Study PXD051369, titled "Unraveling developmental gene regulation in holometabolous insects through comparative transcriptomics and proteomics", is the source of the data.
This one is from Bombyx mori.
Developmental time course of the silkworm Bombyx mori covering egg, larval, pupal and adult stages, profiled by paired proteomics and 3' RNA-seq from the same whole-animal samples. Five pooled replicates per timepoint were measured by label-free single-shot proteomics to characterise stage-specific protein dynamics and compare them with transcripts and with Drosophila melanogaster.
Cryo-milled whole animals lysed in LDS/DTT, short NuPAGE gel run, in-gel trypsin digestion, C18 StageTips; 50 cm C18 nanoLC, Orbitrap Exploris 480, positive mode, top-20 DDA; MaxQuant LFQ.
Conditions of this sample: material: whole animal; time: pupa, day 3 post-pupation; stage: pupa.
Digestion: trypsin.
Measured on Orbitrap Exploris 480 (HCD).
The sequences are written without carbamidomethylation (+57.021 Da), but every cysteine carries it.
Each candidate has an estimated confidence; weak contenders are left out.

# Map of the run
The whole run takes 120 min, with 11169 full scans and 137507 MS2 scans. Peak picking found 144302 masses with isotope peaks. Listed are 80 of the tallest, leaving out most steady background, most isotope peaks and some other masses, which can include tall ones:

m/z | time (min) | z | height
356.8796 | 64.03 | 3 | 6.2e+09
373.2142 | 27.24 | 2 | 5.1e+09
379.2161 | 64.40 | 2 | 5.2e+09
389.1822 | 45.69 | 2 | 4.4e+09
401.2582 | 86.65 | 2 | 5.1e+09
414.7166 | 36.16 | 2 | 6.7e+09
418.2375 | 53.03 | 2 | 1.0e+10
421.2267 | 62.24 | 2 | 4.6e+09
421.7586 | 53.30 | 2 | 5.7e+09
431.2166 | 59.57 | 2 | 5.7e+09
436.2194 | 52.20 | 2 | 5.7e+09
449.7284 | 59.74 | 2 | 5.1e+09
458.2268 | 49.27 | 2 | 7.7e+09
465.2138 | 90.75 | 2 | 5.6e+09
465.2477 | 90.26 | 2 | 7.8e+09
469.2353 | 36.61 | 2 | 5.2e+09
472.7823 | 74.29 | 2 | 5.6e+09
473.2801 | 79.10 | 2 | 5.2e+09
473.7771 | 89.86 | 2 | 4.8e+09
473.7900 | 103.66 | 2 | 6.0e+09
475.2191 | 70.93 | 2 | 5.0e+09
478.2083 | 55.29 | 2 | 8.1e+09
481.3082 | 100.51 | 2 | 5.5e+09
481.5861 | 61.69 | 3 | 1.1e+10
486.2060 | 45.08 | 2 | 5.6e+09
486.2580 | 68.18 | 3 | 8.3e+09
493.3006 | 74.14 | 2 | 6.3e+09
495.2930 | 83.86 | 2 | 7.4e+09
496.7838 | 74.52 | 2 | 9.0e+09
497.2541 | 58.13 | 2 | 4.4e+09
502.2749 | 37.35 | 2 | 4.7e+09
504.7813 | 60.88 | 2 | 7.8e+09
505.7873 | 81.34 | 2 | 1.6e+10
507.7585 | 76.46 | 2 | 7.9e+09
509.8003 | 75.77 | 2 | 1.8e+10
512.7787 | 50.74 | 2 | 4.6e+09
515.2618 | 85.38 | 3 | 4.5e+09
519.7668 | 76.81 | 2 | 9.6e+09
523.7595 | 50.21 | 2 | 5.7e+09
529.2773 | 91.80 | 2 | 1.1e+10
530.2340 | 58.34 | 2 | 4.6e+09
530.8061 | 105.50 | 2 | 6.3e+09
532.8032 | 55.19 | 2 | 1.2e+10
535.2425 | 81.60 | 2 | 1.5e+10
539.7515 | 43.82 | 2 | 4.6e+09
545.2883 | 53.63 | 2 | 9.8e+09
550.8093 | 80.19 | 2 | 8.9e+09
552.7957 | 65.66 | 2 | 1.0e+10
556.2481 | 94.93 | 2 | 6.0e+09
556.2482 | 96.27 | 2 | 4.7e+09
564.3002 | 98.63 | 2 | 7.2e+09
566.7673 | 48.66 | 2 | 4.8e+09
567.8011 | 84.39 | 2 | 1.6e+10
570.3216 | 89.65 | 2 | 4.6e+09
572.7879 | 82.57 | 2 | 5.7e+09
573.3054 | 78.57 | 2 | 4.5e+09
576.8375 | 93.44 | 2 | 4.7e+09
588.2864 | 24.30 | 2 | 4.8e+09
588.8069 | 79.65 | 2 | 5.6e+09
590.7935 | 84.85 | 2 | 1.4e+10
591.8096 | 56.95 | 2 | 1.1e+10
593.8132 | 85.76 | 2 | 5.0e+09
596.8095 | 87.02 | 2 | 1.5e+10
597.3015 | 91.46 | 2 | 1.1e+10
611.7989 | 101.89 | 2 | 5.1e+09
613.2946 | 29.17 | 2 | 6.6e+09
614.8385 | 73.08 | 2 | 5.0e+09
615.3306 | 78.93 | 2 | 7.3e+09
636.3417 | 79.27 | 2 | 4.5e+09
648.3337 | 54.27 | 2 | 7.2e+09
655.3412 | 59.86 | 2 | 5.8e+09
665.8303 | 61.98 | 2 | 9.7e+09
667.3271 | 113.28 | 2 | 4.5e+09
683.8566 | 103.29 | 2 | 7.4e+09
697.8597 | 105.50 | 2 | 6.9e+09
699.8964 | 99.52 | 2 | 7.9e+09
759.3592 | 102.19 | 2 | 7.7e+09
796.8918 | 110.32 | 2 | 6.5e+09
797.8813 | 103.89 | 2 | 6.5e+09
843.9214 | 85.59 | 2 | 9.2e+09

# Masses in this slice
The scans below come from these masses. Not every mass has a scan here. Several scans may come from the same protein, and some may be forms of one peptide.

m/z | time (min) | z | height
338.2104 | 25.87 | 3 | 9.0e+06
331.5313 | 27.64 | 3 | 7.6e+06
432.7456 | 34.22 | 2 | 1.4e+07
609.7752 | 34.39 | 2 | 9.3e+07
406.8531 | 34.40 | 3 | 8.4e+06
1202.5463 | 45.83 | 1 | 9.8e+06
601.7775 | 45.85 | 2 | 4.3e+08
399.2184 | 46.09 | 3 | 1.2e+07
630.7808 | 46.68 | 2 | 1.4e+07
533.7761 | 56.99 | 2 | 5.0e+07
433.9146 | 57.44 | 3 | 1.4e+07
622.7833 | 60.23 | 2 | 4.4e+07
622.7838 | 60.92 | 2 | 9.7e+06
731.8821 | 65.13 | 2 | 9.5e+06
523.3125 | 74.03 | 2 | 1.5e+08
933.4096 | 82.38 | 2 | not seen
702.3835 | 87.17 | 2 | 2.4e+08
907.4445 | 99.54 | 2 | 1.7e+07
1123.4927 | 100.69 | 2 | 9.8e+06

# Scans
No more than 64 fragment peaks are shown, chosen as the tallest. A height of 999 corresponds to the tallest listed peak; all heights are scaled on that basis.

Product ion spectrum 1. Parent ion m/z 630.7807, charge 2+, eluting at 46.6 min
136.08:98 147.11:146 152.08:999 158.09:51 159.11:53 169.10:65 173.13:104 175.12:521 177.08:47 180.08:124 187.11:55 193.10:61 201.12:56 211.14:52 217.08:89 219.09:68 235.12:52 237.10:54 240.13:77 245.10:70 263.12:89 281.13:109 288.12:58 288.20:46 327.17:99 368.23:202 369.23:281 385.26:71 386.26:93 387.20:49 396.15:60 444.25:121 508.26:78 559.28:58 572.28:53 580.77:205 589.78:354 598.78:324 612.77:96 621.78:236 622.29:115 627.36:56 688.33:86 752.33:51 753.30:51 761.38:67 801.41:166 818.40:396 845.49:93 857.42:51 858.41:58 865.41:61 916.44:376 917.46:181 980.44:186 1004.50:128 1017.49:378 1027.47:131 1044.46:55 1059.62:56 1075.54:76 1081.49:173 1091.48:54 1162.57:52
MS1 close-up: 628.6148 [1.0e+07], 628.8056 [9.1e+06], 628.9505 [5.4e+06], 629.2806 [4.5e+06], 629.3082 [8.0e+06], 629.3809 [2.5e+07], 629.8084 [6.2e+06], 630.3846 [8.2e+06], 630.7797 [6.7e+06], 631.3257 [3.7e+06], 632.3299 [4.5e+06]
Sequence: (+42.01)-HTDLEDSVM(+15.99)R
How sure: 85%
Other contenders: something unlisted [15%]
What each peak is:
136.08 98 unassigned
147.11 146 unassigned
152.08 999 a1
158.09 51 y1-NH3
159.11 53 unassigned
169.10 65 unassigned
173.13 104 unassigned
175.12 521 y1
177.08 47 unassigned
180.08 124 b1
187.11 55 unassigned
193.10 61 unassigned
201.12 56 unassigned
211.14 52 unassigned
217.08 89 unassigned
219.09 68 unassigned
235.12 52 unassigned
237.10 54 unassigned
240.13 77 unassigned
245.10 70 unassigned
263.12 89 b2-H2O
281.13 109 b2
288.12 58 unassigned
288.20 46 unassigned
327.17 99 unassigned
368.23 202 unassigned
369.23 281 unassigned
385.26 71 unassigned
386.26 93 unassigned
387.20 49 unassigned
396.15 60 b3
444.25 121 y4-CH4SO
508.26 78 y4
559.28 58 unassigned
572.28 53 unassigned
580.77 205 unassigned
589.78 354 unassigned
598.78 324 parent-CH4SO++
612.77 96 unassigned
621.78 236 parent-H2O++
622.29 115 unassigned
627.36 56 unassigned
688.33 86 y6-CH4SO
752.33 51 y6
753.30 51 b6
761.38 67 unassigned
801.41 166 y7-CH4SO
818.40 396 unassigned
845.49 93 unassigned
857.42 51 unassigned
858.41 58 unassigned
865.41 61 y7
916.44 376 y8-CH4SO
917.46 181 unassigned
980.44 186 y8
1004.50 128 unassigned
1017.49 378 y9-CH4SO
1027.47 131 unassigned
1044.46 55 unassigned
1059.62 56 unassigned
1075.54 76 unassigned
1081.49 173 y9
1091.48 54 unassigned
1162.57 52 unassigned

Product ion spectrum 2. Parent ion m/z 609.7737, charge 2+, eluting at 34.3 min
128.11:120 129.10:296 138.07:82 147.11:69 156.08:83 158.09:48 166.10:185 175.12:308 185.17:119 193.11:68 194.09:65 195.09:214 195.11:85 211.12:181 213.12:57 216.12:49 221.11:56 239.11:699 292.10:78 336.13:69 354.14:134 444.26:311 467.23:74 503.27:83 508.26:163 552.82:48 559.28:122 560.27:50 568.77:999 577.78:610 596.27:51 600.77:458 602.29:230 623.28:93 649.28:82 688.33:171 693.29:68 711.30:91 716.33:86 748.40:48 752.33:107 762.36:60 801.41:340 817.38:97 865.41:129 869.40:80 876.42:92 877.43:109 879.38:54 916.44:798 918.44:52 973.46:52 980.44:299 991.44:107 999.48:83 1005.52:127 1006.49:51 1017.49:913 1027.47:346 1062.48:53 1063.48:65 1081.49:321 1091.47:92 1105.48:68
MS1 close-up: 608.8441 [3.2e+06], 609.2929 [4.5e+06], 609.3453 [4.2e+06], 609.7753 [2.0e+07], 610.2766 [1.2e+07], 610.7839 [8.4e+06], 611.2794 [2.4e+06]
Relative to scan 1, this peptide measures about 42.01 Da lighter. The peaks in common include that scan's y1, y4, y6, y7, y8 and y9. Moved by the same mass: scan 1's b2 to 239.11, b3 to 354.14, b6 to 711.30.
Sequence: HTDLEDSVM(+15.99)R
How sure: 99%
What each peak is:
128.11 120 unassigned
129.10 296 unassigned
138.07 82 unassigned
147.11 69 unassigned
156.08 83 unassigned
158.09 48 y1-NH3
166.10 185 unassigned
175.12 308 y1
185.17 119 unassigned
193.11 68 unassigned
194.09 65 unassigned
195.09 214 unassigned
195.11 85 unassigned
211.12 181 a2
213.12 57 unassigned
216.12 49 unassigned
221.11 56 b2-H2O
239.11 699 b2
292.10 78 unassigned
336.13 69 b3-H2O
354.14 134 b3
444.26 311 y4-CH4SO
467.23 74 b4
503.27 83 unassigned
508.26 163 y4
552.82 48 unassigned
559.28 122 y5-CH4SO
560.27 50 unassigned
568.77 999 unassigned
577.78 610 parent-CH4SO++
596.27 51 b5
600.77 458 parent-H2O++
602.29 230 unassigned
623.28 93 y5
649.28 82 unassigned
688.33 171 y6-CH4SO
693.29 68 b6-H2O
711.30 91 b6
716.33 86 unassigned
748.40 48 unassigned
752.33 107 y6
762.36 60 unassigned
801.41 340 y7-CH4SO
817.38 97 unassigned
865.41 129 y7
869.40 80 unassigned
876.42 92 unassigned
877.43 109 unassigned
879.38 54 b8-H2O
916.44 798 y8-CH4SO
918.44 52 unassigned
973.46 52 unassigned
980.44 299 y8
991.44 107 unassigned
999.48 83 unassigned
1005.52 127 unassigned
1006.49 51 unassigned
1017.49 913 y9-CH4SO
1027.47 346 unassigned
1062.48 53 unassigned
1063.48 65 y9-H2O
1081.49 321 y9
1091.47 92 unassigned
1105.48 68 unassigned

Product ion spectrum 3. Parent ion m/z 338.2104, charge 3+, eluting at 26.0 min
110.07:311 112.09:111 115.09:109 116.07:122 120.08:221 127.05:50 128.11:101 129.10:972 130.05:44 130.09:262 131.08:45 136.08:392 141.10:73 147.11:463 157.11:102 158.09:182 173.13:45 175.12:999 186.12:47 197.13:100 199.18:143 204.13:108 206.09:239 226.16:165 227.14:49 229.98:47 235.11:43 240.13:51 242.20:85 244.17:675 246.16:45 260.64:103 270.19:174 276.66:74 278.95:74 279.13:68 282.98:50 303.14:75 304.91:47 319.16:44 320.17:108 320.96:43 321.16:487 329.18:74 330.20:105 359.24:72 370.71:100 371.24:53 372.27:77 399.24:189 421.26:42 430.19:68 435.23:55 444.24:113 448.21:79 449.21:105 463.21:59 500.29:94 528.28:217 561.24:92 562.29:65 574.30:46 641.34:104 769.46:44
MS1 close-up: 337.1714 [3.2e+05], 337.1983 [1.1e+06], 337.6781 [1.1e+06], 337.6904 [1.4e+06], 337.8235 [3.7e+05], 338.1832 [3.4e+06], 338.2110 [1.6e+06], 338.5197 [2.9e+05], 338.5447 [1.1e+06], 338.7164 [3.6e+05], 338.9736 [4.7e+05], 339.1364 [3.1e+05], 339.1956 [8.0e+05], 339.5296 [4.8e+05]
Sequence: RIEELKPK
How sure: 99%
What each peak is:
110.07 311 unassigned
112.09 111 imm R-NH3
115.09 109 unassigned
116.07 122 unassigned
120.08 221 unassigned
127.05 50 unassigned
128.11 101 unassigned
129.10 972 y1-H2O
130.05 44 unassigned
130.09 262 y1-NH3
131.08 45 unassigned
136.08 392 unassigned
141.10 73 unassigned
147.11 463 y1
157.11 102 unassigned
158.09 182 unassigned
173.13 45 unassigned
175.12 999 unassigned
186.12 47 unassigned
197.13 100 unassigned
199.18 143 unassigned
204.13 108 unassigned
206.09 239 unassigned
226.16 165 y2-H2O
227.14 49 y2-NH3
229.98 47 unassigned
235.11 43 unassigned
240.13 51 unassigned
242.20 85 a2
244.17 675 y2
246.16 45 unassigned
260.64 103 unassigned
270.19 174 b2
276.66 74 unassigned
278.95 74 unassigned
279.13 68 unassigned
282.98 50 unassigned
303.14 75 unassigned
304.91 47 unassigned
319.16 44 unassigned
320.17 108 unassigned
320.96 43 unassigned
321.16 487 unassigned
329.18 74 unassigned
330.20 105 unassigned
359.24 72 unassigned
370.71 100 unassigned
371.24 53 unassigned
372.27 77 y3
399.24 189 b3
421.26 42 unassigned
430.19 68 unassigned
435.23 55 unassigned
444.24 113 unassigned
448.21 79 unassigned
449.21 105 unassigned
463.21 59 unassigned
500.29 94 a4
528.28 217 b4
561.24 92 unassigned
562.29 65 unassigned
574.30 46 unassigned
641.34 104 unassigned
769.46 44 b6

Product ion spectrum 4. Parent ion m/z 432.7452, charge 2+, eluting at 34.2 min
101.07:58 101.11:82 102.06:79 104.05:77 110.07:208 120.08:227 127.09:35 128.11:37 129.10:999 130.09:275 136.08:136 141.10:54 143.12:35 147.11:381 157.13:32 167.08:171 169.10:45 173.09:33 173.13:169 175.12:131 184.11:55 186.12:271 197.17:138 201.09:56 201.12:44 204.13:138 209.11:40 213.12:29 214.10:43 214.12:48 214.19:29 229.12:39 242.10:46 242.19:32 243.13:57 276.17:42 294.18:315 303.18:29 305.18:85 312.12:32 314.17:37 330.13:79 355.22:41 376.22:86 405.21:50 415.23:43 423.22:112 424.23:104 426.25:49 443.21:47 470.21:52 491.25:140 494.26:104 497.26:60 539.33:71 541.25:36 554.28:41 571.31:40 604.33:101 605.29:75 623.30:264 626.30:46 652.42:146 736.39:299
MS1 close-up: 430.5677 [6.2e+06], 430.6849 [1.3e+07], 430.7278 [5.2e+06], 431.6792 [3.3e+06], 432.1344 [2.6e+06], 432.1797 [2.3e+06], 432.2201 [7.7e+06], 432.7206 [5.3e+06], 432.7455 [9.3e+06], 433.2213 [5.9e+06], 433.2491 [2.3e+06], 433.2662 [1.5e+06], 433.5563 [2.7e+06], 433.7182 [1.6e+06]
Sequence: KIEAEFK
How sure: 99%
What each peak is:
101.07 58 unassigned
101.11 82 a1
102.06 79 imm E
104.05 77 unassigned
110.07 208 unassigned
120.08 227 imm F
127.09 35 unassigned
128.11 37 unassigned
129.10 999 y1-H2O
130.09 275 y1-NH3
136.08 136 unassigned
141.10 54 unassigned
143.12 35 unassigned
147.11 381 y1
157.13 32 unassigned
167.08 171 unassigned
169.10 45 unassigned
173.09 33 unassigned
173.13 169 unassigned
175.12 131 unassigned
184.11 55 unassigned
186.12 271 unassigned
197.17 138 unassigned
201.09 56 unassigned
201.12 44 unassigned
204.13 138 unassigned
209.11 40 unassigned
213.12 29 b4-NH3++
214.10 43 unassigned
214.12 48 unassigned
214.19 29 a2
229.12 39 unassigned
242.10 46 unassigned
242.19 32 b2
243.13 57 unassigned
276.17 42 y2-H2O
294.18 315 y2
303.18 29 unassigned
305.18 85 unassigned
312.12 32 internal EAE-H2O
314.17 37 internal IEA
330.13 79 internal EAE
355.22 41 unassigned
376.22 86 unassigned
405.21 50 y3-H2O
415.23 43 unassigned
423.22 112 unassigned
424.23 104 parent-NH3++
426.25 49 unassigned
443.21 47 internal IEAE
470.21 52 unassigned
491.25 140 unassigned
494.26 104 y4
497.26 60 unassigned
539.33 71 unassigned
541.25 36 unassigned
554.28 41 b5-NH3
571.31 40 b5
604.33 101 unassigned
605.29 75 y5-H2O
623.30 264 y5
626.30 46 unassigned
652.42 146 unassigned
736.39 299 y6
Probable co-eluting peptide: QMLDATGK (2+), giving 204.13 = y2 | 305.18 = y3 | 376.22 = y4 | 491.25 = y5 | 604.33 = y6

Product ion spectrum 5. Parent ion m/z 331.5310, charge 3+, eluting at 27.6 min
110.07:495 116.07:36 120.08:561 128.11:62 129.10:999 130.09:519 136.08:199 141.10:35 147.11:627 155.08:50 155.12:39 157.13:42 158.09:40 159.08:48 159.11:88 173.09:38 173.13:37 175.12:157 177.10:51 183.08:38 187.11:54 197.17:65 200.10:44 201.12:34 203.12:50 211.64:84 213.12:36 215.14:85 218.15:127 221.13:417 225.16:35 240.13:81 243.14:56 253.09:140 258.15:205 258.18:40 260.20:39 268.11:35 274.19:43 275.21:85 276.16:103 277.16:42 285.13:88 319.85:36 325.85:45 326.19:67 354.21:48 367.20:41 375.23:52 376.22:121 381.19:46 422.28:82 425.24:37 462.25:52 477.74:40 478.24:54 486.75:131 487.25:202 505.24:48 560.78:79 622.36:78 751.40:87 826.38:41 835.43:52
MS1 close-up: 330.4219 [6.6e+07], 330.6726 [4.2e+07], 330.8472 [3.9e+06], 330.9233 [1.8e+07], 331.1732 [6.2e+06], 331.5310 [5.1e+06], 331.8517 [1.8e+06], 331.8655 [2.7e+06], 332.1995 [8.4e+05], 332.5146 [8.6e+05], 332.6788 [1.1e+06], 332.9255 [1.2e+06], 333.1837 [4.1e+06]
Compared with scan 4, the neutral mass is about 128.10 Da heavier. Shared peaks include scan 4's y1. Shifted by that mass: scan 4's y2 to 422.28 (y3 here), y4 to 622.36 (y5 here), y5 to 751.40 (y6 here).
Sequence: KIEAEFKK
How sure: 99%
What each peak is:
110.07 495 unassigned
116.07 36 unassigned
120.08 561 imm F
128.11 62 unassigned
129.10 999 y1-H2O
130.09 519 y1-NH3
136.08 199 unassigned
141.10 35 unassigned
147.11 627 y1
155.08 50 unassigned
155.12 39 unassigned
157.13 42 unassigned
158.09 40 unassigned
159.08 48 unassigned
159.11 88 unassigned
173.09 38 unassigned
173.13 37 unassigned
175.12 157 unassigned
177.10 51 unassigned
183.08 38 unassigned
187.11 54 unassigned
197.17 65 unassigned
200.10 44 unassigned
201.12 34 unassigned
203.12 50 unassigned
211.64 84 y3++
213.12 36 b4-NH3++
215.14 85 unassigned
218.15 127 unassigned
221.13 417 unassigned
225.16 35 b2-NH3
240.13 81 unassigned
243.14 56 unassigned
253.09 140 unassigned
258.15 205 unassigned
258.18 40 y2-NH3
260.20 39 unassigned
268.11 35 unassigned
274.19 43 unassigned
275.21 85 y2
276.16 103 y4++
277.16 42 unassigned
285.13 88 unassigned
319.85 36 unassigned
325.85 45 parent-NH3+++
326.19 67 unassigned
354.21 48 b3-NH3
367.20 41 y6-H2O++
375.23 52 unassigned
376.22 121 unassigned
381.19 46 unassigned
422.28 82 y3
425.24 37 b4-NH3
462.25 52 unassigned
477.74 40 unassigned
478.24 54 unassigned
486.75 131 unassigned
487.25 202 unassigned
505.24 48 unassigned
560.78 79 unassigned
622.36 78 y5
751.40 87 y6
826.38 41 unassigned
835.43 52 unassigned

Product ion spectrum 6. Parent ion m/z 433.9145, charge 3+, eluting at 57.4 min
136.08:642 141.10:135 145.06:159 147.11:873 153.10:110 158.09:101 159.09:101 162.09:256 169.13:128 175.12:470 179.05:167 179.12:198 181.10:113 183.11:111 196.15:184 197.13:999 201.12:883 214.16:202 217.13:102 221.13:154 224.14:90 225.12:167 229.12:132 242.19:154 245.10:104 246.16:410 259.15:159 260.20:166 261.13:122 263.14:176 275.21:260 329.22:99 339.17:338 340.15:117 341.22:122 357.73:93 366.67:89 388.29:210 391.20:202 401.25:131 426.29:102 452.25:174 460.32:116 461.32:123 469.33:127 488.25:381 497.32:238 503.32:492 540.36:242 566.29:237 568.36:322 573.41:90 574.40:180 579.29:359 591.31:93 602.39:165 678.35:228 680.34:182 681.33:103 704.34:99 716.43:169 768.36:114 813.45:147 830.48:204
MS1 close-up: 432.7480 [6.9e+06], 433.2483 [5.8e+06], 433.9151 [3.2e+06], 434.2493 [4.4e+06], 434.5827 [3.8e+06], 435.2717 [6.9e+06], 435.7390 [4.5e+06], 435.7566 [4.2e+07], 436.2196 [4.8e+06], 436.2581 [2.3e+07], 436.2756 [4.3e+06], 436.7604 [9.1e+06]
Sequence: QIDLNNVDLKK
How sure: 99%
What each peak is:
136.08 642 unassigned
141.10 135 unassigned
145.06 159 unassigned
147.11 873 y1
153.10 110 unassigned
158.09 101 unassigned
159.09 101 unassigned
162.09 256 unassigned
169.13 128 unassigned
175.12 470 unassigned
179.05 167 unassigned
179.12 198 unassigned
181.10 113 unassigned
183.11 111 unassigned
196.15 184 unassigned
197.13 999 unassigned
201.12 883 unassigned
214.16 202 a2
217.13 102 unassigned
221.13 154 unassigned
224.14 90 b2-H2O
225.12 167 b2-NH3
229.12 132 unassigned
242.19 154 unassigned
245.10 104 unassigned
246.16 410 unassigned
259.15 159 unassigned
260.20 166 unassigned
261.13 122 unassigned
263.14 176 unassigned
275.21 260 y2
329.22 99 unassigned
339.17 338 b3-H2O
340.15 117 b3-NH3
341.22 122 unassigned
357.73 93 unassigned
366.67 89 unassigned
388.29 210 y3
391.20 202 unassigned
401.25 131 unassigned
426.29 102 unassigned
452.25 174 b4-H2O
460.32 116 unassigned
461.32 123 unassigned
469.33 127 unassigned
488.25 381 unassigned
497.32 238 unassigned
503.32 492 y4
540.36 242 unassigned
566.29 237 b5-H2O
568.36 322 unassigned
573.41 90 unassigned
574.40 180 unassigned
579.29 359 unassigned
591.31 93 unassigned
602.39 165 y5
678.35 228 unassigned
680.34 182 b6-H2O
681.33 103 b6-NH3
704.34 99 unassigned
716.43 169 y6
768.36 114 unassigned
813.45 147 y7-NH3
830.48 204 y7

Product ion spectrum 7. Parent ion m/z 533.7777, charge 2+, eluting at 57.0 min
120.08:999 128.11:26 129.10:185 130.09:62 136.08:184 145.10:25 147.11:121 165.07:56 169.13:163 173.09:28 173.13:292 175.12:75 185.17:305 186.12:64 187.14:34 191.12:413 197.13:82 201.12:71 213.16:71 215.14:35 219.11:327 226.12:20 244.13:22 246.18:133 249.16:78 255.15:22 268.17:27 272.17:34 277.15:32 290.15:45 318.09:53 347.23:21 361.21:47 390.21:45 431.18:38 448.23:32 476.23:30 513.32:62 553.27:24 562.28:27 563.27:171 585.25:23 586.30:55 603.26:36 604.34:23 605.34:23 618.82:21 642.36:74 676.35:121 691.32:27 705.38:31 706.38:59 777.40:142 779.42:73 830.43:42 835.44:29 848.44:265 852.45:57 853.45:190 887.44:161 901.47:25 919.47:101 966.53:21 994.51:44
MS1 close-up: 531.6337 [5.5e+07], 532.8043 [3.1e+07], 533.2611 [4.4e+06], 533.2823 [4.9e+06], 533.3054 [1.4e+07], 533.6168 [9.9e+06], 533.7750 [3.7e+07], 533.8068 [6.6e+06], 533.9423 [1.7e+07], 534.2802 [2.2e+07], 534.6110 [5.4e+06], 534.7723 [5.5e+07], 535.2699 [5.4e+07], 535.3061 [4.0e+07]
Sequence: FAATLSDDVK
How sure: 99%
What each peak is:
120.08 999 imm F
128.11 26 unassigned
129.10 185 y1-H2O
130.09 62 y1-NH3
136.08 184 unassigned
145.10 25 internal AT-CO
147.11 121 y1
165.07 56 unassigned
169.13 163 unassigned
173.09 28 internal AT
173.13 292 internal LS-CO
175.12 75 unassigned
185.17 305 unassigned
186.12 64 unassigned
187.14 34 internal TL-CO
191.12 413 a2
197.13 82 internal TL-H2O
201.12 71 internal LS
213.16 71 unassigned
215.14 35 internal TL
219.11 327 b2
226.12 20 internal AAT-H2O
244.13 22 internal AAT
246.18 133 y2
249.16 78 unassigned
255.15 22 unassigned
268.17 27 unassigned
272.17 34 unassigned
277.15 32 unassigned
290.15 45 b3
318.09 53 internal SDD
347.23 21 unassigned
361.21 47 y3
390.21 45 unassigned
431.18 38 internal LSDD
448.23 32 unassigned
476.23 30 unassigned
513.32 62 unassigned
553.27 24 unassigned
562.28 27 unassigned
563.27 171 y5
585.25 23 unassigned
586.30 55 unassigned
603.26 36 unassigned
604.34 23 unassigned
605.34 23 unassigned
618.82 21 unassigned
642.36 74 unassigned
676.35 121 y6
691.32 27 unassigned
705.38 31 unassigned
706.38 59 unassigned
777.40 142 y7
779.42 73 unassigned
830.43 42 y8-H2O
835.44 29 unassigned
848.44 265 y8
852.45 57 unassigned
853.45 190 unassigned
887.44 161 unassigned
901.47 25 y9-H2O
919.47 101 y9
966.53 21 unassigned
994.51 44 unassigned

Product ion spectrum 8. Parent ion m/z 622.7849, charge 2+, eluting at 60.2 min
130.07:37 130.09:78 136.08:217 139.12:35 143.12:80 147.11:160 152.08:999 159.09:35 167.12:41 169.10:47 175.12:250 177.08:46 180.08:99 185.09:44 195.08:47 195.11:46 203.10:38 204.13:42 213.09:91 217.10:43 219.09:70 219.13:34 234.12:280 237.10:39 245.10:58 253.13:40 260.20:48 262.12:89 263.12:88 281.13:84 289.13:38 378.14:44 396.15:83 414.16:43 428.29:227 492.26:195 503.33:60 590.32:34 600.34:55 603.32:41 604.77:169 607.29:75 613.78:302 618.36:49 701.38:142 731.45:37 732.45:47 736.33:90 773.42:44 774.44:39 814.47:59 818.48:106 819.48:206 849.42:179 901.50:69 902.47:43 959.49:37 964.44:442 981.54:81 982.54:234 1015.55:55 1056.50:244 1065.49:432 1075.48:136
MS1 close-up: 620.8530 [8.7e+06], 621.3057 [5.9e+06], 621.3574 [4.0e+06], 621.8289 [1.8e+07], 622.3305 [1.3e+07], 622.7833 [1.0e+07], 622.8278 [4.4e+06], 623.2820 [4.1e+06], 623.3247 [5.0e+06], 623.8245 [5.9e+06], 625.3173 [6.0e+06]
Compared with scan 1, the neutral mass is about 15.99 Da lighter. Shared peaks include that scan's b1, b2, b3 and y1. Moved by the same mass: scan 1's y4 to 492.26, y6 to 736.33, y7 to 849.42, y8 to 964.44, y9 to 1065.49.
Sequence: (+42.01)-HTDLEDSVMR
How sure: 85%
Other contenders: something unlisted [15%]
What each peak is:
130.07 37 unassigned
130.09 78 unassigned
136.08 217 unassigned
139.12 35 unassigned
143.12 80 unassigned
147.11 160 unassigned
152.08 999 a1
159.09 35 unassigned
167.12 41 unassigned
169.10 47 unassigned
175.12 250 y1
177.08 46 unassigned
180.08 99 b1
185.09 44 unassigned
195.08 47 unassigned
195.11 46 unassigned
203.10 38 unassigned
204.13 42 unassigned
213.09 91 unassigned
217.10 43 unassigned
219.09 70 unassigned
219.13 34 unassigned
234.12 280 unassigned
237.10 39 unassigned
245.10 58 unassigned
253.13 40 a2
260.20 48 unassigned
262.12 89 unassigned
263.12 88 b2-H2O
281.13 84 b2
289.13 38 y2-NH3
378.14 44 b3-H2O
396.15 83 b3
414.16 43 unassigned
428.29 227 unassigned
492.26 195 y4
503.33 60 unassigned
590.32 34 unassigned
600.34 55 unassigned
603.32 41 unassigned
604.77 169 unassigned
607.29 75 y5
613.78 302 parent-H2O++
618.36 49 unassigned
701.38 142 unassigned
731.45 37 unassigned
732.45 47 unassigned
736.33 90 y6
773.42 44 unassigned
774.44 39 unassigned
814.47 59 unassigned
818.48 106 unassigned
819.48 206 unassigned
849.42 179 y7
901.50 69 unassigned
902.47 43 unassigned
959.49 37 unassigned
964.44 442 y8
981.54 81 unassigned
982.54 234 unassigned
1015.55 55 unassigned
1056.50 244 unassigned
1065.49 432 y9
1075.48 136 unassigned

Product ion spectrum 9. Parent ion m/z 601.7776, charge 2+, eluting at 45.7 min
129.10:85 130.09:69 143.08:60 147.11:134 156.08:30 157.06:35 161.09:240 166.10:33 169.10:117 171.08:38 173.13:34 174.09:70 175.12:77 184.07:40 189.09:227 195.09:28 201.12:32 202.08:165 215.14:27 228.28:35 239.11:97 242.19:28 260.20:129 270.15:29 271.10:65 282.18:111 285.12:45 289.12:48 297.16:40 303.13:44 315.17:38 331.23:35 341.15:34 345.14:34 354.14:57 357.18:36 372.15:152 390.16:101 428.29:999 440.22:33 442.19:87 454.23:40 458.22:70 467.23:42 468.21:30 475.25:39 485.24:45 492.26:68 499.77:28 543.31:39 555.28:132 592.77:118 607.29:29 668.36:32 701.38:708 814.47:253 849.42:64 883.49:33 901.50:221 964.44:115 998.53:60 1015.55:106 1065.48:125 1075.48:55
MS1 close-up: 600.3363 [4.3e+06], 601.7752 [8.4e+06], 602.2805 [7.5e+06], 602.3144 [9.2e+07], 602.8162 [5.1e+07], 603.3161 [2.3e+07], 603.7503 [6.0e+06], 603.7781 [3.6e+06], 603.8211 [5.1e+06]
Relative to scan 2, the neutral mass is about 15.99 Da lighter. The peaks in common include that scan's b2, b3, b4 and y1. Shifted by that mass: that scan's y4 to 492.26, y5 to 607.29, y7 to 849.42, y8 to 964.44.
Sequence: HTDLEDSVMR
How sure: 90%
What each peak is:
129.10 85 unassigned
130.09 69 unassigned
143.08 60 unassigned
147.11 134 unassigned
156.08 30 unassigned
157.06 35 unassigned
161.09 240 unassigned
166.10 33 unassigned
169.10 117 unassigned
171.08 38 unassigned
173.13 34 unassigned
174.09 70 unassigned
175.12 77 y1
184.07 40 unassigned
189.09 227 unassigned
195.09 28 unassigned
201.12 32 unassigned
202.08 165 unassigned
215.14 27 unassigned
228.28 35 unassigned
239.11 97 b2
242.19 28 unassigned
260.20 129 unassigned
270.15 29 unassigned
271.10 65 unassigned
282.18 111 unassigned
285.12 45 unassigned
289.12 48 unassigned
297.16 40 unassigned
303.13 44 unassigned
315.17 38 unassigned
331.23 35 unassigned
341.15 34 unassigned
345.14 34 unassigned
354.14 57 b3
357.18 36 unassigned
372.15 152 unassigned
390.16 101 unassigned
428.29 999 unassigned
440.22 33 unassigned
442.19 87 unassigned
454.23 40 unassigned
458.22 70 unassigned
467.23 42 b4
468.21 30 unassigned
475.25 39 unassigned
485.24 45 unassigned
492.26 68 y4
499.77 28 unassigned
543.31 39 unassigned
555.28 132 unassigned
592.77 118 parent-H2O++
607.29 29 y5
668.36 32 unassigned
701.38 708 unassigned
814.47 253 unassigned
849.42 64 y7
883.49 33 unassigned
901.50 221 unassigned
964.44 115 y8
998.53 60 unassigned
1015.55 106 unassigned
1065.48 125 unassigned
1075.48 55 unassigned

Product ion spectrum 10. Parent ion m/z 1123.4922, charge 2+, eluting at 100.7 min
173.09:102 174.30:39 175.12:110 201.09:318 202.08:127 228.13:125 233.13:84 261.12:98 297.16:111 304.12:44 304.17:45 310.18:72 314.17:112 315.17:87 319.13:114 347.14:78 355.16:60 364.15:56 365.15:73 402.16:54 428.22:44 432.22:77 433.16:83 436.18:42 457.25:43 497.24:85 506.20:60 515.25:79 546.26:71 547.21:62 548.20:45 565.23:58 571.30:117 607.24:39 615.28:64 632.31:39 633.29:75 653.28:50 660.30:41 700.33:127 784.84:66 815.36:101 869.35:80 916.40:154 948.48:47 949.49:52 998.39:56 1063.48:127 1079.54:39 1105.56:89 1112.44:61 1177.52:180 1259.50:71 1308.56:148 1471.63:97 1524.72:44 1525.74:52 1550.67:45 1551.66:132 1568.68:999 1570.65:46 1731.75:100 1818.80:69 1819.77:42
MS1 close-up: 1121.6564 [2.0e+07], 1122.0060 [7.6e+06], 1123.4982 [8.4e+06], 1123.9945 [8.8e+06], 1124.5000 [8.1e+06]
Sequence: AEINSYPYMNFTDENFYK
How sure: 99%
What each peak is:
173.09 102 a2
174.30 39 unassigned
175.12 110 unassigned
201.09 318 b2
202.08 127 internal NS
228.13 125 internal IN
233.13 84 internal YP-CO
261.12 98 internal YP
297.16 111 internal INS-H2O
304.12 44 unassigned
304.17 45 unassigned
310.18 72 y2
314.17 112 b3
315.17 87 internal INS
319.13 114 unassigned
347.14 78 internal NSY-H2O
355.16 60 unassigned
364.15 56 internal FTD
365.15 73 internal NSY
402.16 54 unassigned
428.22 44 b4
432.22 77 unassigned
433.16 83 unassigned
436.18 42 unassigned
457.25 43 y3
497.24 85 b5-H2O
506.20 60 unassigned
515.25 79 b5
546.26 71 unassigned
547.21 62 unassigned
548.20 45 unassigned
565.23 58 unassigned
571.30 117 unassigned
607.24 39 unassigned
615.28 64 unassigned
632.31 39 unassigned
633.29 75 unassigned
653.28 50 internal PYMNF
660.30 41 b6-H2O
700.33 127 y5
784.84 66 y12++
815.36 101 y6
869.35 80 unassigned
916.40 154 y7
948.48 47 unassigned
949.49 52 unassigned
998.39 56 unassigned
1063.48 127 y8
1079.54 39 unassigned
1105.56 89 unassigned
1112.44 61 unassigned
1177.52 180 y9
1259.50 71 unassigned
1308.56 148 y10
1471.63 97 y11
1524.72 44 unassigned
1525.74 52 unassigned
1550.67 45 y12-H2O
1551.66 132 y12-NH3
1568.68 999 y12
1570.65 46 unassigned
1731.75 100 y13
1818.80 69 unassigned
1819.77 42 unassigned

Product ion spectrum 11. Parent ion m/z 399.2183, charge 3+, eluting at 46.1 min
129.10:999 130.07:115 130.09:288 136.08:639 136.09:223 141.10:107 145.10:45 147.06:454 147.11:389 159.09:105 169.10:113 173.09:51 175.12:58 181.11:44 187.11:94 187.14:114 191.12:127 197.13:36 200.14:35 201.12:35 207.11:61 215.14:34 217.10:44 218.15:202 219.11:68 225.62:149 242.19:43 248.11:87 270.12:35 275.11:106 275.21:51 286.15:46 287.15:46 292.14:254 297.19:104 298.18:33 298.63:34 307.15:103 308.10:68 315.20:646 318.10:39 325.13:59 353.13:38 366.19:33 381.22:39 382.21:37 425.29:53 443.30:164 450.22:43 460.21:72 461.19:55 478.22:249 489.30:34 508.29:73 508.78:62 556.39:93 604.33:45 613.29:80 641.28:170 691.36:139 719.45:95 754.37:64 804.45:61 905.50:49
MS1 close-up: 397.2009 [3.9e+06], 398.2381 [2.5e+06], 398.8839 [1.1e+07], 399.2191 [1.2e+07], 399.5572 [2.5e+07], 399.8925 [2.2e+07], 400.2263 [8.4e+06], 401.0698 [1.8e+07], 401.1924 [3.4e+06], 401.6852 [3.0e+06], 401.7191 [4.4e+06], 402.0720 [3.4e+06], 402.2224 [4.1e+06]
Sequence: FAATLSDDVKK selected as M+1
How sure: 99%
What each peak is:
129.10 999 y1-H2O
130.07 115 unassigned
130.09 288 y1-NH3
136.08 639 unassigned
136.09 223 unassigned
141.10 107 unassigned
145.10 45 unassigned
147.06 454 unassigned
147.11 389 y1
159.09 105 unassigned
169.10 113 unassigned
173.09 51 unassigned
175.12 58 unassigned
181.11 44 unassigned
187.11 94 unassigned
187.14 114 unassigned
191.12 127 a2
197.13 36 unassigned
200.14 35 unassigned
201.12 35 unassigned
207.11 61 unassigned
215.14 34 unassigned
217.10 44 unassigned
218.15 202 unassigned
219.11 68 b2
225.62 149 unassigned
242.19 43 unassigned
248.11 87 unassigned
270.12 35 unassigned
275.11 106 unassigned
275.21 51 y2
286.15 46 unassigned
287.15 46 unassigned
292.14 254 unassigned
297.19 104 unassigned
298.18 33 unassigned
298.63 34 unassigned
307.15 103 unassigned
308.10 68 unassigned
315.20 646 unassigned
318.10 39 unassigned
325.13 59 unassigned
353.13 38 unassigned
366.19 33 unassigned
381.22 39 unassigned
382.21 37 unassigned
425.29 53 unassigned
443.30 164 unassigned
450.22 43 unassigned
460.21 72 unassigned
461.19 55 unassigned
478.22 249 unassigned
489.30 34 y4
508.29 73 unassigned
508.78 62 unassigned
556.39 93 unassigned
604.33 45 y5
613.29 80 unassigned
641.28 170 unassigned
691.36 139 y6
719.45 95 unassigned
754.37 64 unassigned
804.45 61 y7
905.50 49 y8

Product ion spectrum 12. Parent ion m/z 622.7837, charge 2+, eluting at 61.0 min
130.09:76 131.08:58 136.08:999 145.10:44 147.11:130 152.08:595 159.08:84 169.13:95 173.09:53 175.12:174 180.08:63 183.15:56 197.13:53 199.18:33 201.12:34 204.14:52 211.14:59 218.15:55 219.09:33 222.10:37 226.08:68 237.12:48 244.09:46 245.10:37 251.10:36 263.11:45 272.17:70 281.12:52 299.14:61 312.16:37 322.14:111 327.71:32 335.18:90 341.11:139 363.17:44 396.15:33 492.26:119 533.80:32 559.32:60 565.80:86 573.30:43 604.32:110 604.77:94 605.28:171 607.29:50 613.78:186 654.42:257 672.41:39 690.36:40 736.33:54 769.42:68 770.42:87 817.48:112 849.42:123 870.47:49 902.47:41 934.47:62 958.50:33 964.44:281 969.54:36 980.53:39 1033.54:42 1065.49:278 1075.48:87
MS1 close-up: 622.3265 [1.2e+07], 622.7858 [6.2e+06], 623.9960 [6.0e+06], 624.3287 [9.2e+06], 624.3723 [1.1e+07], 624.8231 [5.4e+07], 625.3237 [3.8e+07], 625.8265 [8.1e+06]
The same precursor as scan 8. Shared peaks include scan 8's b3, y1, y4, y5, y6, y7, y8 and y9.
Sequence: (+42.01)-HTDLEDSVMR
How sure: 85%
Other contenders: something unlisted [15%]
What each peak is:
130.09 76 unassigned
131.08 58 unassigned
136.08 999 unassigned
145.10 44 unassigned
147.11 130 unassigned
152.08 595 a1
159.08 84 unassigned
169.13 95 unassigned
173.09 53 unassigned
175.12 174 y1
180.08 63 b1
183.15 56 unassigned
197.13 53 unassigned
199.18 33 unassigned
201.12 34 unassigned
204.14 52 unassigned
211.14 59 unassigned
218.15 55 unassigned
219.09 33 unassigned
222.10 37 unassigned
226.08 68 unassigned
237.12 48 unassigned
244.09 46 unassigned
245.10 37 unassigned
251.10 36 unassigned
263.11 45 b2-H2O
272.17 70 unassigned
281.12 52 b2
299.14 61 unassigned
312.16 37 unassigned
322.14 111 unassigned
327.71 32 unassigned
335.18 90 unassigned
341.11 139 unassigned
363.17 44 unassigned
396.15 33 b3
492.26 119 y4
533.80 32 unassigned
559.32 60 unassigned
565.80 86 unassigned
573.30 43 unassigned
604.32 110 unassigned
604.77 94 unassigned
605.28 171 unassigned
607.29 50 y5
613.78 186 parent-H2O++
654.42 257 unassigned
672.41 39 unassigned
690.36 40 unassigned
736.33 54 y6
769.42 68 unassigned
770.42 87 unassigned
817.48 112 unassigned
849.42 123 y7
870.47 49 unassigned
902.47 41 unassigned
934.47 62 unassigned
958.50 33 unassigned
964.44 281 y8
969.54 36 unassigned
980.53 39 unassigned
1033.54 42 unassigned
1065.49 278 y9
1075.48 87 unassigned

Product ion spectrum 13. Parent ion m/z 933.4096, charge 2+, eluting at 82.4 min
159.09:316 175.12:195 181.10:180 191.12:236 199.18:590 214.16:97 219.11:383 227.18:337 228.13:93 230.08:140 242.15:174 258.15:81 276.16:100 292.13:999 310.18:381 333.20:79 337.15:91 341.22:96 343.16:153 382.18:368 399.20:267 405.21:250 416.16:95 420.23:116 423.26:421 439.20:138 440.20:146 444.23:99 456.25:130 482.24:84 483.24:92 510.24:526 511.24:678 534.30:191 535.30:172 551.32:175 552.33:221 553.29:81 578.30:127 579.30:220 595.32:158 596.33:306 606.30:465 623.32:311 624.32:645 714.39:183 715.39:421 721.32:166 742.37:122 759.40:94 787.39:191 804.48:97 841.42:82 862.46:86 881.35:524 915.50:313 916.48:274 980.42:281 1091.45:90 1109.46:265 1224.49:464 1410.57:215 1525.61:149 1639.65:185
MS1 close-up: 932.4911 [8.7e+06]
Sequence: ILNDWDEVCDGCIEK
How sure: 99%
What each peak is:
159.09 316 imm W
175.12 195 unassigned
181.10 180 unassigned
191.12 236 unassigned
199.18 590 a2
214.16 97 unassigned
219.11 383 unassigned
227.18 337 b2
228.13 93 unassigned
230.08 140 unassigned
242.15 174 unassigned
258.15 81 y2-H2O
276.16 100 y2
292.13 999 unassigned
310.18 381 unassigned
333.20 79 unassigned
337.15 91 unassigned
341.22 96 b3
343.16 153 internal LND
382.18 368 unassigned
399.20 267 unassigned
405.21 250 unassigned
416.16 95 internal NDW
420.23 116 unassigned
423.26 421 unassigned
439.20 138 unassigned
440.20 146 unassigned
444.23 99 unassigned
456.25 130 b4
482.24 84 unassigned
483.24 92 unassigned
510.24 526 unassigned
511.24 678 unassigned
534.30 191 unassigned
535.30 172 unassigned
551.32 175 unassigned
552.33 221 unassigned
553.29 81 unassigned
578.30 127 unassigned
579.30 220 unassigned
595.32 158 unassigned
596.33 306 unassigned
606.30 465 y5
623.32 311 unassigned
624.32 645 b5-H2O
714.39 183 unassigned
715.39 421 unassigned
721.32 166 y6
742.37 122 unassigned
759.40 94 unassigned
787.39 191 unassigned
804.48 97 unassigned
841.42 82 unassigned
862.46 86 unassigned
881.35 524 y7
915.50 313 unassigned
916.48 274 unassigned
980.42 281 y8
1091.45 90 y9-H2O
1109.46 265 y9
1224.49 464 y10
1410.57 215 y11
1525.61 149 y12
1639.65 185 y13

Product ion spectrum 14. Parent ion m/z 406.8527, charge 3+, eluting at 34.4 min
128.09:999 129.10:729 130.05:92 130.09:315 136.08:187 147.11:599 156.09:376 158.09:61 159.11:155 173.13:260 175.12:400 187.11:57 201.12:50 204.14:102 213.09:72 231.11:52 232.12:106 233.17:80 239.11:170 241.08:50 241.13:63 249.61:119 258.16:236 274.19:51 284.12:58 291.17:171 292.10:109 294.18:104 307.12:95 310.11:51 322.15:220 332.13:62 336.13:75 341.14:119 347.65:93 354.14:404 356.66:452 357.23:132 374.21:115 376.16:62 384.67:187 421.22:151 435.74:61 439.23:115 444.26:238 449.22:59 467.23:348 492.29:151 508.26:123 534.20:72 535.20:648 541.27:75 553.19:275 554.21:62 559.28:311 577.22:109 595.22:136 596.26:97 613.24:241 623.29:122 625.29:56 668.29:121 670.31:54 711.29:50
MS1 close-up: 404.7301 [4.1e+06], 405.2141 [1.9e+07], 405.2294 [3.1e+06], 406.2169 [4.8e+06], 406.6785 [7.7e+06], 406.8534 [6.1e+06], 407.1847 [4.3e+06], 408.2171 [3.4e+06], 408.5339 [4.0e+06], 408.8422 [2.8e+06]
The same neutral mass as scan 2, in a different charge state and at about the same time. Recurring here: that scan's b2, b3, b4, b6, y1, y4 and y5.
Sequence: HTDLEDSVM(+15.99)R
How sure: 99%
What each peak is:
128.09 999 unassigned
129.10 729 unassigned
130.05 92 unassigned
130.09 315 unassigned
136.08 187 unassigned
147.11 599 unassigned
156.09 376 unassigned
158.09 61 y1-NH3
159.11 155 unassigned
173.13 260 unassigned
175.12 400 y1
187.11 57 unassigned
201.12 50 unassigned
204.14 102 unassigned
213.09 72 unassigned
231.11 52 unassigned
232.12 106 unassigned
233.17 80 unassigned
239.11 170 b2
241.08 50 unassigned
241.13 63 unassigned
249.61 119 unassigned
258.16 236 y2-CH4SO
274.19 51 unassigned
284.12 58 unassigned
291.17 171 unassigned
292.10 109 unassigned
294.18 104 unassigned
307.12 95 unassigned
310.11 51 unassigned
322.15 220 y2
332.13 62 unassigned
336.13 75 b3-H2O
341.14 119 unassigned
347.65 93 unassigned
354.14 404 b3
356.66 452 unassigned
357.23 132 y3-CH4SO
374.21 115 unassigned
376.16 62 unassigned
384.67 187 unassigned
421.22 151 y3
435.74 61 unassigned
439.23 115 a4
444.26 238 y4-CH4SO
449.22 59 b4-H2O
467.23 348 b4
492.29 151 unassigned
508.26 123 y4
534.20 72 unassigned
535.20 648 unassigned
541.27 75 unassigned
553.19 275 unassigned
554.21 62 unassigned
559.28 311 y5-CH4SO
577.22 109 unassigned
595.22 136 unassigned
596.26 97 unassigned
613.24 241 unassigned
623.29 122 y5
625.29 56 unassigned
668.29 121 unassigned
670.31 54 unassigned
711.29 50 b6

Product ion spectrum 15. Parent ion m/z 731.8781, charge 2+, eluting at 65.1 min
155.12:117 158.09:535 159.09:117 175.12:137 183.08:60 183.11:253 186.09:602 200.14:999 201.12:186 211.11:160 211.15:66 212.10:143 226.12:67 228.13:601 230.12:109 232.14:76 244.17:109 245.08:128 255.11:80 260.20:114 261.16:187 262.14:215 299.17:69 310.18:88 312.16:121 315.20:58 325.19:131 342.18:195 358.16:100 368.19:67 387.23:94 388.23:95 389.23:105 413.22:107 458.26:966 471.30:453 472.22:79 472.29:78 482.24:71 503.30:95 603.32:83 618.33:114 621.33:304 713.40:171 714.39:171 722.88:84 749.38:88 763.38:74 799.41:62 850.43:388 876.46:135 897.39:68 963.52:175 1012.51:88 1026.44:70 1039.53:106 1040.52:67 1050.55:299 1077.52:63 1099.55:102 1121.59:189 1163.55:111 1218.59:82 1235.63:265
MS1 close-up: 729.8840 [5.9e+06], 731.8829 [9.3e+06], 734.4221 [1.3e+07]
Sequence: NLNASITQYPVDK
How sure: 99%
What each peak is:
155.12 117 unassigned
158.09 535 internal NA-CO
159.09 117 unassigned
175.12 137 unassigned
183.08 60 unassigned
183.11 253 internal SI-H2O
186.09 602 internal NA
200.14 999 a2
201.12 186 internal SI
211.11 160 b2-NH3
211.15 66 unassigned
212.10 143 internal TQ-H2O
226.12 67 unassigned
228.13 601 b2
230.12 109 internal TQ
232.14 76 unassigned
244.17 109 unassigned
245.08 128 unassigned
255.11 80 unassigned
260.20 114 unassigned
261.16 187 unassigned
262.14 215 y2
299.17 69 internal LNA
310.18 88 unassigned
312.16 121 internal PVD
315.20 58 unassigned
325.19 131 unassigned
342.18 195 b3
358.16 100 unassigned
368.19 67 unassigned
387.23 94 unassigned
388.23 95 unassigned
389.23 105 unassigned
413.22 107 b4
458.26 966 y4
471.30 453 unassigned
472.22 79 unassigned
472.29 78 unassigned
482.24 71 b5-H2O
503.30 95 unassigned
603.32 83 unassigned
618.33 114 unassigned
621.33 304 y5
713.40 171 unassigned
714.39 171 unassigned
722.88 84 parent-H2O++
749.38 88 y6
763.38 74 unassigned
799.41 62 unassigned
850.43 388 y7
876.46 135 unassigned
897.39 68 unassigned
963.52 175 y8
1012.51 88 unassigned
1026.44 70 unassigned
1039.53 106 unassigned
1040.52 67 unassigned
1050.55 299 y9
1077.52 63 unassigned
1099.55 102 unassigned
1121.59 189 y10
1163.55 111 unassigned
1218.59 82 unassigned
1235.63 265 y11

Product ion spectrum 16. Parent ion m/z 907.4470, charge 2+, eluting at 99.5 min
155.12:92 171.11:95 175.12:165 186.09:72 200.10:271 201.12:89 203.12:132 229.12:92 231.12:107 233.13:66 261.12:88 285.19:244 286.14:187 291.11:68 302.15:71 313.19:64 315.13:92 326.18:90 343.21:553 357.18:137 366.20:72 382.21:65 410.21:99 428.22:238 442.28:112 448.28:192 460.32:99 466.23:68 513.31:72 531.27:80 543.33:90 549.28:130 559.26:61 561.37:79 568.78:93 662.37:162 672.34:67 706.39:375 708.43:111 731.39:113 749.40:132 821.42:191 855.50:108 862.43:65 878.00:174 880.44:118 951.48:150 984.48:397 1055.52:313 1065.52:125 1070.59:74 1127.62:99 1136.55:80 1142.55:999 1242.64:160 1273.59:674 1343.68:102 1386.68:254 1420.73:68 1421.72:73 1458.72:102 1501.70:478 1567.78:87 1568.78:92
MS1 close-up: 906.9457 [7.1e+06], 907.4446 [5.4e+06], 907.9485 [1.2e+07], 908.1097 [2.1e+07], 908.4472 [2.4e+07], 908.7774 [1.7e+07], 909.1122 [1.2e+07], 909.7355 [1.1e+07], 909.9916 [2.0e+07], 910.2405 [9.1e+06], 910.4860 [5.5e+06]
Sequence: AAGIDLMSAYDYTVPAR
How sure: 99%
What each peak is:
155.12 92 unassigned
171.11 95 internal GI
175.12 165 y1
186.09 72 unassigned
200.10 271 b3
201.12 89 internal TV
203.12 132 unassigned
229.12 92 internal ID
231.12 107 unassigned
233.13 66 unassigned
261.12 88 unassigned
285.19 244 a4
286.14 187 internal GID
291.11 68 unassigned
302.15 71 unassigned
313.19 64 b4
315.13 92 unassigned
326.18 90 y3-NH3
343.21 553 y3
357.18 137 internal AGID
366.20 72 unassigned
382.21 65 unassigned
410.21 99 b5-H2O
428.22 238 b5
442.28 112 y4
448.28 192 unassigned
460.32 99 unassigned
466.23 68 unassigned
513.31 72 unassigned
531.27 80 unassigned
543.33 90 y5
549.28 130 unassigned
559.26 61 unassigned
561.37 79 unassigned
568.78 93 unassigned
662.37 162 unassigned
672.34 67 b7
706.39 375 y6
708.43 111 unassigned
731.39 113 unassigned
749.40 132 unassigned
821.42 191 y7
855.50 108 unassigned
862.43 65 unassigned
878.00 174 unassigned
880.44 118 unassigned
951.48 150 unassigned
984.48 397 y8
1055.52 313 y9
1065.52 125 unassigned
1070.59 74 unassigned
1127.62 99 unassigned
1136.55 80 unassigned
1142.55 999 y10
1242.64 160 unassigned
1273.59 674 y11
1343.68 102 unassigned
1386.68 254 y12
1420.73 68 unassigned
1421.72 73 unassigned
1458.72 102 unassigned
1501.70 478 y13
1567.78 87 unassigned
1568.78 92 unassigned

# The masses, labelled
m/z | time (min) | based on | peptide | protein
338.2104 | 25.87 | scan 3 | RIEELKPK | Mesencephalic astrocyte-derived neurotrophic factor homolog (A0A8R2AEP1)
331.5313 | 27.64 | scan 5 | KIEAEFKK | Mesencephalic astrocyte-derived neurotrophic factor homolog (A0A8R2AEP1)
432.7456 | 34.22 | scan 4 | KIEAEFK | Mesencephalic astrocyte-derived neurotrophic factor homolog (A0A8R2AEP1)
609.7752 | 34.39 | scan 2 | HTDLEDSVM(+15.99)R | Tetraspanin (Q2F5V7)
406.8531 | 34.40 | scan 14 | HTDLEDSVM(+15.99)R | Tetraspanin (Q2F5V7)
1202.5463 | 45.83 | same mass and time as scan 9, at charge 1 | HTDLEDSVMR | Tetraspanin (Q2F5V7)
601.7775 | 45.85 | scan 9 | HTDLEDSVMR | Tetraspanin (Q2F5V7)
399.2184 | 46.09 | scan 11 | FAATLSDDVKK selected as M+1 | Mesencephalic astrocyte-derived neurotrophic factor homolog (A0A8R2AEP1)
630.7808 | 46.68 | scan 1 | (+42.01)-HTDLEDSVM(+15.99)R | Tetraspanin (Q2F5V7)
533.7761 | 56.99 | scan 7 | FAATLSDDVK | Mesencephalic astrocyte-derived neurotrophic factor homolog (A0A8R2AEP1)
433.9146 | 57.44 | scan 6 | QIDLNNVDLKK | Mesencephalic astrocyte-derived neurotrophic factor homolog (A0A8R2AEP1)
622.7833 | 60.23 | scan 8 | (+42.01)-HTDLEDSVMR | Tetraspanin (Q2F5V7)
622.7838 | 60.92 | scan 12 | (+42.01)-HTDLEDSVMR | Tetraspanin (Q2F5V7)
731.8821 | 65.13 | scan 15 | NLNASITQYPVDK | Tetraspanin (Q2F5V7)
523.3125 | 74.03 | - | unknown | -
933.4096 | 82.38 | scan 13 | ILNDWDEVCDGCIEK | Mesencephalic astrocyte-derived neurotrophic factor homolog (A0A8R2AEP1)
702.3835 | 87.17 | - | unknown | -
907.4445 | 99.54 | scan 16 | AAGIDLMSAYDYTVPAR | Deoxyuridine 5'-triphosphate nucleotidohydrolase (A0A8R2ALK9)
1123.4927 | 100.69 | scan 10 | AEINSYPYMNFTDENFYK | Tetraspanin (Q2F5V7)

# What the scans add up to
- Scans 1, 2, 8, 9, 10, 12, 14 and 15: 3 peptides of Tetraspanin (693101, Q2F5V7). These scans cover residues 35-52 and 109-131 of its 239 residues.
- Scans 3, 4, 5, 6, 7, 11 and 13: 7 peptides of Mesencephalic astrocyte-derived neurotrophic factor homolog (101744776, A0A8R2AEP1). These scans cover residues 37-47, 51-58, 120-130, 139-153 and 159-166 of its 173 residues.